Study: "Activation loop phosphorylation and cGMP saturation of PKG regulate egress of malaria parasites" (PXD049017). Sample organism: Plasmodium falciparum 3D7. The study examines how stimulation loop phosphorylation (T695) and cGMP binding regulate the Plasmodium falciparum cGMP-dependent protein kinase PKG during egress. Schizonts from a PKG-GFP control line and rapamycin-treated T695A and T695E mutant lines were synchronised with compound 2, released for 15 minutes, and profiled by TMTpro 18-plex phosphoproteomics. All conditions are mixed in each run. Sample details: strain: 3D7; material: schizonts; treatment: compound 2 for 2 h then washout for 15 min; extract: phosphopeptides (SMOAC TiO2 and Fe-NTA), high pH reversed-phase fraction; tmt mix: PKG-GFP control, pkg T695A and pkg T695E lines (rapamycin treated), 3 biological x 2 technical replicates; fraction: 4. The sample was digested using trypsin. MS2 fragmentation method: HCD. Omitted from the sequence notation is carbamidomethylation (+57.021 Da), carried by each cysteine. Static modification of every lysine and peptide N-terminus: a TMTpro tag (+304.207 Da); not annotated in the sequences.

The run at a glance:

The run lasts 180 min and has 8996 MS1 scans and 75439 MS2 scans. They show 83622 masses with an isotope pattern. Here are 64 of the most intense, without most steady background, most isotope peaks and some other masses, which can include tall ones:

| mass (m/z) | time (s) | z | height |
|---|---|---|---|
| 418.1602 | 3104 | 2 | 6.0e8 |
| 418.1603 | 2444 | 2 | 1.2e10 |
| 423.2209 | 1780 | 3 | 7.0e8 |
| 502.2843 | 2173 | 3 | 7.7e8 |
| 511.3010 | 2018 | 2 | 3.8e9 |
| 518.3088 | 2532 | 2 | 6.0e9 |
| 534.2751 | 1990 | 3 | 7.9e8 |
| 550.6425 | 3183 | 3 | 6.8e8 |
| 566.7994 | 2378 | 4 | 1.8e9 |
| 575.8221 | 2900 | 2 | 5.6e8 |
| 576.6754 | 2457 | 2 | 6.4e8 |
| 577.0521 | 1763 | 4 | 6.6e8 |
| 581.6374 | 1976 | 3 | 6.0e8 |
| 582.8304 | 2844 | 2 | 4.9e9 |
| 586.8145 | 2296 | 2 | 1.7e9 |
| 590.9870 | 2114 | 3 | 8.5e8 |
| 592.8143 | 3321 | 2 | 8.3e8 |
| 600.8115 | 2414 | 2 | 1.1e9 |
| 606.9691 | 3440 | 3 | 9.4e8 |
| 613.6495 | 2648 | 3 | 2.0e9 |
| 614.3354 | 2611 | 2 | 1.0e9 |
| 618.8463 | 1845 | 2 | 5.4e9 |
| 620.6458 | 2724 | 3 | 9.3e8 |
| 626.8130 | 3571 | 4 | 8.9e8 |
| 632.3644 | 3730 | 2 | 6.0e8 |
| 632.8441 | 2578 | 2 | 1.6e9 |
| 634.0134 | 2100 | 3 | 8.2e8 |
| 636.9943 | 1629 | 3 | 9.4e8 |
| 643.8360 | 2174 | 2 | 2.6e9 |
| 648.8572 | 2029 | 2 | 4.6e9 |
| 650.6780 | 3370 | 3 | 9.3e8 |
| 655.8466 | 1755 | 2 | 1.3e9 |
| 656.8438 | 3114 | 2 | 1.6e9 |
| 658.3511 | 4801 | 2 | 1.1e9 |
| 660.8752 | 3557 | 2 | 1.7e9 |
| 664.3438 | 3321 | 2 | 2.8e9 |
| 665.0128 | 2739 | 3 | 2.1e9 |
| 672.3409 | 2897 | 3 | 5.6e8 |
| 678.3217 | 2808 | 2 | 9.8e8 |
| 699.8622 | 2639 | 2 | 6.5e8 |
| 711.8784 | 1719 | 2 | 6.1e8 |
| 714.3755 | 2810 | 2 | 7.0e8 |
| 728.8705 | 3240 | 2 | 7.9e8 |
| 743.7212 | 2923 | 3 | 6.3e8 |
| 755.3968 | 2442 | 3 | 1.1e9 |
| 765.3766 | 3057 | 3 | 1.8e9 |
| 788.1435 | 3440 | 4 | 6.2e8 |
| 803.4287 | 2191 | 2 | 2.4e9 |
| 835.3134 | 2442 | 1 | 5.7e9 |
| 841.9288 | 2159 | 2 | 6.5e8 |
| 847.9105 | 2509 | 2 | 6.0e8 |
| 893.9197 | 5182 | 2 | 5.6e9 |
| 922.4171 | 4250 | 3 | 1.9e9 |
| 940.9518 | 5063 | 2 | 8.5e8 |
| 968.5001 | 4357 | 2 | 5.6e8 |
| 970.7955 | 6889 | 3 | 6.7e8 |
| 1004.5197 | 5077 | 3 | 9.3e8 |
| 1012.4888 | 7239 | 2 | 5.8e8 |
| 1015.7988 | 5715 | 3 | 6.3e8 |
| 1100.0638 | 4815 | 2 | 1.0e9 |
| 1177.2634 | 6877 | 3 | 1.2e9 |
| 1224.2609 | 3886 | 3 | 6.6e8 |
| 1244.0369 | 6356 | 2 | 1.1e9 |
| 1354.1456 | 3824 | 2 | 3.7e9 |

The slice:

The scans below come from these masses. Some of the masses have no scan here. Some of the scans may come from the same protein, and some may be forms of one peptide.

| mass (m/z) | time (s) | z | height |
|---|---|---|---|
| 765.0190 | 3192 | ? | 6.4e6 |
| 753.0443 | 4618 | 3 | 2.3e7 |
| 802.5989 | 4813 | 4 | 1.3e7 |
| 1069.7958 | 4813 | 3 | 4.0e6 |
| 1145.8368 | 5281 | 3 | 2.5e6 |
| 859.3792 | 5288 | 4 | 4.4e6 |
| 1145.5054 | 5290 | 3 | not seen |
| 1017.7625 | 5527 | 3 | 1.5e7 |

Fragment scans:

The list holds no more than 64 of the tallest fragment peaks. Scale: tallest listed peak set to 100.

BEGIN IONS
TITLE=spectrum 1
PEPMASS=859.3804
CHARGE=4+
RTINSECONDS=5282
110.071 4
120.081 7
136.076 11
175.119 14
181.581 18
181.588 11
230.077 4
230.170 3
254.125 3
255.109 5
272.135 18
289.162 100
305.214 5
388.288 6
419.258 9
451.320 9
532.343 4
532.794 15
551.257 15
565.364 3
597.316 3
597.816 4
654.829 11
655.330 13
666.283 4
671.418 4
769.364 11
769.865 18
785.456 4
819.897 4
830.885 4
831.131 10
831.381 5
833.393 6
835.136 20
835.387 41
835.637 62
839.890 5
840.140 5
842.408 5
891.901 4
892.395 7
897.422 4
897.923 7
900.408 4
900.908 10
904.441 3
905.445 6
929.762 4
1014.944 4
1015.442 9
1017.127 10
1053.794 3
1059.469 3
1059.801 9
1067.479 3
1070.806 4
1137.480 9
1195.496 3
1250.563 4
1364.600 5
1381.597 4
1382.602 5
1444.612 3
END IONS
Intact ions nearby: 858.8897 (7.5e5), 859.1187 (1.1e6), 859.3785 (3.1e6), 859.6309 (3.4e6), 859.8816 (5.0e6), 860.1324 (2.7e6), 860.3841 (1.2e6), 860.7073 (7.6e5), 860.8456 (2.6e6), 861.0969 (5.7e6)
Assigned peaks: 175.119 is y1 +R, 289.162 is y2 +N, 551.257 is y4 +FD, 666.283 is y5 +D, 419.258 is b1 +N, 532.343 is b2 +I, 532.794 is b6^2+, 597.316 is b7^2+ +E, 654.829 is b8^2+ +D, 769.364 is b10^2+ +ND, 833.393 is b11^2+ +Q, 897.422 is b12^2+ +Q, 272.135 is y2-NH3, 900.408 is y14-H3PO4^2+, 1014.944 is y16-H3PO4^2+, 671.418 is b3-NH3, 785.456 is b4-NH3, 120.081 is Imm-F, 136.076 is Imm-Y, 305.214 is tag ion, 597.816 is b7^2+ M+1, 655.330 is b8^2+ M+1, 769.865 is b10^2+ M+1, 897.923 is b12^2+ M+1, 1015.442 is y16-H3PO4^2+ M+1
Top hit: NIRNFDEDNDQQYNVS[Phospho]FERDFDNR
Assignment confidence: almost certain
Other contenders: none
Protein: GYF domain-containing protein (PF3D7_0604500, C6KSP3)

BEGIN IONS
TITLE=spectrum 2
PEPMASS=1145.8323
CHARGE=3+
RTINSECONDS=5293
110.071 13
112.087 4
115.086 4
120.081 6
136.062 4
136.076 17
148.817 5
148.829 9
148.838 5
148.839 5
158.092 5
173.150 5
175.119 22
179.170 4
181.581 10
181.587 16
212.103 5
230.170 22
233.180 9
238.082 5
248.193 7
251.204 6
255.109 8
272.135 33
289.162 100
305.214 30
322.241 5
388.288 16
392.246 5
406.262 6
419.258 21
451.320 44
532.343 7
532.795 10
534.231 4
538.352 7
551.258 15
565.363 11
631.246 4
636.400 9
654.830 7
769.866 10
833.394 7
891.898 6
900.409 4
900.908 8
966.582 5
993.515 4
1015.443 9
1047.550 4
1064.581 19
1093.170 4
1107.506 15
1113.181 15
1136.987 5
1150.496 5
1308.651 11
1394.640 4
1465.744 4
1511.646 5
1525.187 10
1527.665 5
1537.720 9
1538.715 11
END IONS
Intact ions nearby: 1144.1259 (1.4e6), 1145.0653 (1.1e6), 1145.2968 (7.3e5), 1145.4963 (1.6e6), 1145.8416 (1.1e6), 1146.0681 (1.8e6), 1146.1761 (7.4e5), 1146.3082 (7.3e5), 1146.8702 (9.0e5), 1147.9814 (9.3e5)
Assigned peaks: 175.119 is y1 +R, 289.162 is y2 +N, 551.258 is y4 +FD, 419.258 is b1 +N, 532.343 is b2 +I, 1064.581 is b6, 532.795 is b6^2+, 1308.651 is b8 +ED, 654.830 is b8^2+, 1537.720 is b10 +ND, 833.394 is b11^2+ +Q, 158.092 is y1-NH3, 272.135 is y2-NH3, 534.231 is y4-NH3, 900.409 is y14-H3PO4^2+, 1136.987 is y18-H3PO4^2+, 1047.550 is b6-NH3, 112.087 is Imm-R-NH3, 120.081 is Imm-F, 136.076 is Imm-Y, 305.214 is tag ion, 900.908 is y14-H3PO4^2+ M+1, 1538.715 is b10 M+1
Top hit: NIRNFDEDNDQQYNVS[Phospho]FERDFDNR with an M+1 precursor
Assignment confidence: highly likely
Other contenders: none
Protein: GYF domain-containing protein (PF3D7_0604500, C6KSP3)

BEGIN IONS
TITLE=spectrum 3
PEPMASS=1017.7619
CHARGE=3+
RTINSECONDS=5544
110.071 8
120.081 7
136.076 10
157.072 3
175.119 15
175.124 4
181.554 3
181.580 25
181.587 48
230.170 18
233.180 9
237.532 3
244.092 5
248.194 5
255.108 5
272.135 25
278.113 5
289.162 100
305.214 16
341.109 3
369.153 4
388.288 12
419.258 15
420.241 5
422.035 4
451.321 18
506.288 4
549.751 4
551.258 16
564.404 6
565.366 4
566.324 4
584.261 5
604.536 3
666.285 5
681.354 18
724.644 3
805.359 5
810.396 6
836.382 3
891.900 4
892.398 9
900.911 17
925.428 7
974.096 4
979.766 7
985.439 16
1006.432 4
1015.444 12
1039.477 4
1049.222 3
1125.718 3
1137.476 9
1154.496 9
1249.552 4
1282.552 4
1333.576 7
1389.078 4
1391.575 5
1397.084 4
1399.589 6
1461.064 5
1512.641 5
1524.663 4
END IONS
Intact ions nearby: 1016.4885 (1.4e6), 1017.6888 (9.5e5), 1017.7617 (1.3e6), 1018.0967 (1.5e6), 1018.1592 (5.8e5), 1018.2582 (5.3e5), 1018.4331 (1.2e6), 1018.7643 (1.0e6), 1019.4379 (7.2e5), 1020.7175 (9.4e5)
Relative to scan 1, the neutral mass is about 383.23 Da lighter. The peaks in common include that scan's b1, y1, y2, y4 and y5.
Assigned peaks: 175.119 is y1 +R, 289.162 is y2 +N, 551.258 is y4 +FD, 666.285 is y5 +D, 549.751 is y8^2+ +FER, 419.258 is b1 +N, 566.324 is b2 +F, 681.354 is b3 +D, 810.396 is b4 +E, 925.428 is b5 +D, 1154.496 is b7 +ND, 1282.552 is b8 +Q, 272.135 is y2-NH3, 805.359 is y6-NH3, 584.261 is y9-H3PO4^2+, 836.382 is y13-H3PO4^2+, 1137.476 is b7-NH3, 244.092 is internal DQ, 278.113 is internal YN, 120.081 is Imm-F, 136.076 is Imm-Y, 305.214 is tag ion
Top hit: NFDEDNDQQYNVS[Phospho]FERDFDNR
Assignment confidence: almost certain
Other contenders: none
Protein: GYF domain-containing protein (PF3D7_0604500, C6KSP3)

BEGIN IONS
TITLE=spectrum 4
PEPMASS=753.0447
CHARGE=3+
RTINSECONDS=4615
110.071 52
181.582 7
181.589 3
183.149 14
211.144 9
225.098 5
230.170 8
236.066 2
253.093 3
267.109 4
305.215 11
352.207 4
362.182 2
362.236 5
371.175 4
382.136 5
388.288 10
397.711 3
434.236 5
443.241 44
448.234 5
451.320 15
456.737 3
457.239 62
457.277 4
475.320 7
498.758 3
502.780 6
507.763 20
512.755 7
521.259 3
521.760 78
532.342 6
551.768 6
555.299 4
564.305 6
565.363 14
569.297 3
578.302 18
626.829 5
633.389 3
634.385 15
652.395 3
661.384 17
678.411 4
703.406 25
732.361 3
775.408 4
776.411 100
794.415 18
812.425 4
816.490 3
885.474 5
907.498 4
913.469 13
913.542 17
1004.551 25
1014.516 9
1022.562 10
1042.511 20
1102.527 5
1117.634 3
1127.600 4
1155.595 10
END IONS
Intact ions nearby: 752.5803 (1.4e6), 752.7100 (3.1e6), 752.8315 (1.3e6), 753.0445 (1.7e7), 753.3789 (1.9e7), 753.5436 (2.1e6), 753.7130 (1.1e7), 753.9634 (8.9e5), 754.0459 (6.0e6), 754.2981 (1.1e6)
Assigned peaks: 451.320 is y1 +K, 565.363 is y2 +N, 732.361 is y3 +S[Phospho], 1102.527 is y6 +PLC, 551.768 is y6^2+, 362.236 is b1 +G, 475.320 is b2 +L, 532.342 is b3 +G, 661.384 is b4 +E, 776.411 is b5 +D, 913.469 is b6 +H, 457.239 is b6^2+, 1042.511 is b7 +E, 521.760 is b7^2+, 1155.595 is b8 +L, 578.302 is b8^2+, 626.829 is b9^2+ +P, 634.385 is y3-H3PO4, 794.415 is y4-H3PO4, 397.711 is y4-H3PO4^2+, 907.498 is y5-H3PO4, 1004.551 is y6-H3PO4, 502.780 is y6-H3PO4^2+, 1117.634 is y7-H3PO4, 448.234 is b6-H2O^2+, 512.755 is b7-H2O^2+, 569.297 is b8-H2O^2+, 633.389 is a4, 885.474 is a6, 1014.516 is a7, 1127.600 is a8, 183.149 is internal LP-CO, 211.144 is internal LP, 225.098 is internal DH-CO, 253.093 is internal DH, 267.109 is internal HE, 371.175 is internal PLC, 382.136 is internal EDH, 110.071 is Imm-H, 305.215 is tag ion
Top hit: GLGEDHELPLCS[Phospho]NK
Assignment confidence: almost certain
Other contenders: none
Protein: GYF domain-containing protein (PF3D7_0604500, C6KSP3)

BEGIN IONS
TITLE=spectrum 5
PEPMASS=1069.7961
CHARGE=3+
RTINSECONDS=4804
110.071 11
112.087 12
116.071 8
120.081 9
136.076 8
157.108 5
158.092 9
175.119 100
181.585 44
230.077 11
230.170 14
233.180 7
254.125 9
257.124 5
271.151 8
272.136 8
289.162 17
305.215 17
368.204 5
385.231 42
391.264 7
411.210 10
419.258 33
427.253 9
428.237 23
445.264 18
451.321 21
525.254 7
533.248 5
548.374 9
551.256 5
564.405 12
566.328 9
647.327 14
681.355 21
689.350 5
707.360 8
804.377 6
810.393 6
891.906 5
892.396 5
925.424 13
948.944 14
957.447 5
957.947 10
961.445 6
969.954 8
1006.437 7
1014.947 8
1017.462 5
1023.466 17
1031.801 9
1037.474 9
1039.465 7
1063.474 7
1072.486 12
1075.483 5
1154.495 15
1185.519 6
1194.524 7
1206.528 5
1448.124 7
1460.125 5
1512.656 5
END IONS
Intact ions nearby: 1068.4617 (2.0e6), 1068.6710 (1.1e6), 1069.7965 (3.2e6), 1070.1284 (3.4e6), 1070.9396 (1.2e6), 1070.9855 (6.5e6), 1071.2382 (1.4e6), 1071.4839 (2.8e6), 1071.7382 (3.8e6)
Compared with scan 3, this peptide measures about 156.10 Da heavier. The peaks in common include scan 3's b1, b2, b3, b4, b5, b7 and y1. Moved by the same mass: scan 3's y2 to 445.264 (y3 here), y4 to 707.360 (y5 here).
Assigned peaks: 175.119 is y1 +R, 445.264 is y3 +NR, 707.360 is y5 +FD, 419.258 is b1 +N, 566.328 is b2 +F, 681.355 is b3 +D, 810.393 is b4 +E, 925.424 is b5 +D, 1039.465 is b6 +N, 1154.495 is b7 +D, 157.108 is y1-H2O, 158.092 is y1-NH3, 427.253 is y3-H2O, 428.237 is y3-NH3, 272.136 is y4-NH3^2+, 689.350 is y5-H2O, 804.377 is y6-H2O, 391.264 is a1, 230.077 is internal DN, 257.124 is internal QQ, 271.151 is internal NR, 533.248 is internal FDNR, 112.087 is Imm-R-NH3, 120.081 is Imm-F, 136.076 is Imm-Y, 305.215 is tag ion
Top hit: NFDEDNDQQYNVS[Phospho]FERDFDNRR
Assignment confidence: more likely than not
Other contenders: NFDEDNDQQY[Phospho]NVSFERDFDNRR, less likely
The site of the modification is ambiguous.
Protein: GYF domain-containing protein (PF3D7_0604500, C6KSP3)

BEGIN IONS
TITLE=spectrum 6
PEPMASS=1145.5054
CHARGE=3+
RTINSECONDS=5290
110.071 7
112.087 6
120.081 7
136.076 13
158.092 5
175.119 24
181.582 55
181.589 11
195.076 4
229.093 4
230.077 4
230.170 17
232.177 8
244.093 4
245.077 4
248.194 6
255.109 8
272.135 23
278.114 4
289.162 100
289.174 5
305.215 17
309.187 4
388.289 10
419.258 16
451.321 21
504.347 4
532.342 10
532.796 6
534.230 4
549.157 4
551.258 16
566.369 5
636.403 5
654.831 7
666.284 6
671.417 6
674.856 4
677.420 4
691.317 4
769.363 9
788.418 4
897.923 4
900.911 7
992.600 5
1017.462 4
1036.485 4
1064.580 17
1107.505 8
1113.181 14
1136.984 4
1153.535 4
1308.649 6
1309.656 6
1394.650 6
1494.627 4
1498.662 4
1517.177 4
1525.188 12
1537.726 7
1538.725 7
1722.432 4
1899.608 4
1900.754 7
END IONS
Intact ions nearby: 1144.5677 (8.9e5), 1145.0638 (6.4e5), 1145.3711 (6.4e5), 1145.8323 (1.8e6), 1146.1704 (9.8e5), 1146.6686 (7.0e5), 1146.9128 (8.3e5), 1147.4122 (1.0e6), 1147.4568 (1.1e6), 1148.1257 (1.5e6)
The same neutral mass as scan 1, in a different charge state and at about the same time. Recurring here: scan 1's b2, b6^2+, b8^2+, b10^2+, y1, y2, y4 and y5.
Assigned peaks: 175.119 is y1 +R, 289.162 is y2 +N, 551.258 is y4 +FD, 666.284 is y5 +D, 419.258 is b1 +N, 532.342 is b2 +I, 1064.580 is b6, 532.796 is b6^2+, 1308.649 is b8 +ED, 654.831 is b8^2+, 1537.726 is b10 +ND, 769.363 is b10^2+, 158.092 is y1-NH3, 272.135 is y2-NH3, 534.230 is y4-NH3, 1136.984 is y18-H3PO4^2+, 671.417 is b3-NH3, 504.347 is a2, 230.077 is internal DN, 244.093 is internal DQ, 245.077 is internal DE, 278.114 is internal YN, 112.087 is Imm-R-NH3, 120.081 is Imm-F, 136.076 is Imm-Y, 305.215 is tag ion, 1309.656 is b8 M+1, 1538.725 is b10 M+1
Top hit: NIRNFDEDNDQQYNVS[Phospho]FERDFDNR
Assignment confidence: highly likely
Other contenders: none
Protein: GYF domain-containing protein (PF3D7_0604500, C6KSP3)

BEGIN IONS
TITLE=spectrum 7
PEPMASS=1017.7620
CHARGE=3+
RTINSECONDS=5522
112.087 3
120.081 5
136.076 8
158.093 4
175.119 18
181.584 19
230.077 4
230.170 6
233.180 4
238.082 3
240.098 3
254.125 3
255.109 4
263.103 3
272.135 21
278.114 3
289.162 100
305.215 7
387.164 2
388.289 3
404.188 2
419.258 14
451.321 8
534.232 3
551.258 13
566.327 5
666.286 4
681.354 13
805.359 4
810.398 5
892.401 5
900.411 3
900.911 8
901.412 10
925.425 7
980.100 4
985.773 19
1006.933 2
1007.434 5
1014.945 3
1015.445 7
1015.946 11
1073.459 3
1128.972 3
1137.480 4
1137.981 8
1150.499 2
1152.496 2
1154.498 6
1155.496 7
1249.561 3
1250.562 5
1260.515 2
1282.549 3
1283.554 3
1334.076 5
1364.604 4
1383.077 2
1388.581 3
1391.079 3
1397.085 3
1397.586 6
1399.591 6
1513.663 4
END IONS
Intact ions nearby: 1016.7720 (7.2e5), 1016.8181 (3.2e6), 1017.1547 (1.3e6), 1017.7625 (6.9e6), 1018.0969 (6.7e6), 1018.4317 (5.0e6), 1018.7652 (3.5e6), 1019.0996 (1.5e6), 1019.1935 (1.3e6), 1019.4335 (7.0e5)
Same precursor as scan 3 and at about the same time. The peaks in common include that scan's b4, b5, b7, b8, y1, y2, y4 and y5.
Assigned peaks: 175.119 is y1 +R, 289.162 is y2 +N, 404.188 is y3 +D, 551.258 is y4 +F, 666.286 is y5 +D, 419.258 is b1 +N, 566.327 is b2 +F, 681.354 is b3 +D, 810.398 is b4 +E, 925.425 is b5 +D, 1154.498 is b7 +ND, 1282.549 is b8 +Q, 158.093 is y1-NH3, 272.135 is y2-NH3, 387.164 is y3-NH3, 534.232 is y4-NH3, 805.359 is y6-NH3, 900.411 is y14-H3PO4^2+, 1014.945 is y16-H3PO4^2+, 230.077 is internal DN, 263.103 is internal FD, 278.114 is internal YN, 112.087 is Imm-R-NH3, 120.081 is Imm-F, 136.076 is Imm-Y, 305.215 is tag ion, 1015.445 is y16-H3PO4^2+ M+1, 1015.946 is y16-H3PO4^2+ M+2, 1155.496 is b7 M+1, 1283.554 is b8 M+1
Top hit: NFDEDNDQQYNVS[Phospho]FERDFDNR
Assignment confidence: almost certain
Other contenders: none
Protein: GYF domain-containing protein (PF3D7_0604500, C6KSP3)

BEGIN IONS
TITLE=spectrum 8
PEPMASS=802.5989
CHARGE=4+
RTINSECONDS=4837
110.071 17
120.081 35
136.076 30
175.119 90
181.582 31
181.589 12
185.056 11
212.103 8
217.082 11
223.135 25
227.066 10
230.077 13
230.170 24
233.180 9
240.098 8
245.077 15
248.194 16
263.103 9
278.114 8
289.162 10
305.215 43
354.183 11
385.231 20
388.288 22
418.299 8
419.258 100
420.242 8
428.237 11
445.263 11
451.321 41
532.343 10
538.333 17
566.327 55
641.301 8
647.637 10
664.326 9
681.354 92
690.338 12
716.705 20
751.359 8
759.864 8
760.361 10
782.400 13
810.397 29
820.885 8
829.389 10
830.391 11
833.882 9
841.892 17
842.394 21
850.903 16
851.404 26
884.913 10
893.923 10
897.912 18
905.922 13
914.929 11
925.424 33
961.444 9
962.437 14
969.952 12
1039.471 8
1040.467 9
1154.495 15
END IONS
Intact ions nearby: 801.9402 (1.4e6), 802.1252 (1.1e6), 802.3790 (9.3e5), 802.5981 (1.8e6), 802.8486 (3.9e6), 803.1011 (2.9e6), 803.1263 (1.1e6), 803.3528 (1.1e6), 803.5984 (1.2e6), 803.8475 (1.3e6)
Against scan 7, the neutral mass is about 156.10 Da heavier. Recurring here: scan 7's b1, b2, b3, b4, b5, b7 and y1. Moved by the same mass: that scan's y2 to 445.263 (y3 here).
Assigned peaks: 175.119 is y1 +R, 445.263 is y3 +NR, 223.135 is y3^2+, 354.183 is y5^2+ +FD, 419.258 is b1 +N, 566.327 is b2 +F, 681.354 is b3 +D, 810.397 is b4 +E, 925.424 is b5 +D, 1039.471 is b6 +N, 1154.495 is b7 +D, 428.237 is y3-NH3, 690.338 is y5-NH3, 664.326 is b3-NH3, 538.333 is a2, 782.400 is a4, 217.082 is internal DE-CO, 227.066 is internal DE-H2O, 230.077 is internal DN, 245.077 is internal DE, 263.103 is internal FD, 278.114 is internal YN, 120.081 is Imm-F, 136.076 is Imm-Y, 305.215 is tag ion, 1040.467 is b6 M+1
Top hit: NFDEDNDQQYNVS[Phospho]FERDFDNRR
Assignment confidence: more likely than not
Other contenders: NFDEDNDQQY[Phospho]NVSFERDFDNRR, less likely
The site of the modification is ambiguous.
Protein: GYF domain-containing protein (PF3D7_0604500, C6KSP3)

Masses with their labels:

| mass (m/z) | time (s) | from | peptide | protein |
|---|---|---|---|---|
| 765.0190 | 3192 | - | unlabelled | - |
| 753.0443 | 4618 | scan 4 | GLGEDHELPLCS[Phospho]NK | GYF domain-containing protein (C6KSP3) |
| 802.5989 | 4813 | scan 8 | NFDEDNDQQYNVS[Phospho]FERDFDNRR (site uncertain) | GYF domain-containing protein (C6KSP3) |
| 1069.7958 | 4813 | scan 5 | NFDEDNDQQYNVS[Phospho]FERDFDNRR (site uncertain) | GYF domain-containing protein (C6KSP3) |
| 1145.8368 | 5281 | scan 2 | NIRNFDEDNDQQYNVS[Phospho]FERDFDNR with an M+1 precursor | GYF domain-containing protein (C6KSP3) |
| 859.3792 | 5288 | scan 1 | NIRNFDEDNDQQYNVS[Phospho]FERDFDNR | GYF domain-containing protein (C6KSP3) |
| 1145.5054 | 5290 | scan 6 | NIRNFDEDNDQQYNVS[Phospho]FERDFDNR | GYF domain-containing protein (C6KSP3) |
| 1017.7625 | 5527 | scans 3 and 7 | NFDEDNDQQYNVS[Phospho]FERDFDNR | GYF domain-containing protein (C6KSP3) |

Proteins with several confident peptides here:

- Scans 1, 2, 3, 4, 5, 6, 7 and 8: 4 peptides of GYF domain-containing protein (PF3D7_0604500, C6KSP3). These scans cover residues 130-143 and 152-176 of its 2874 residues.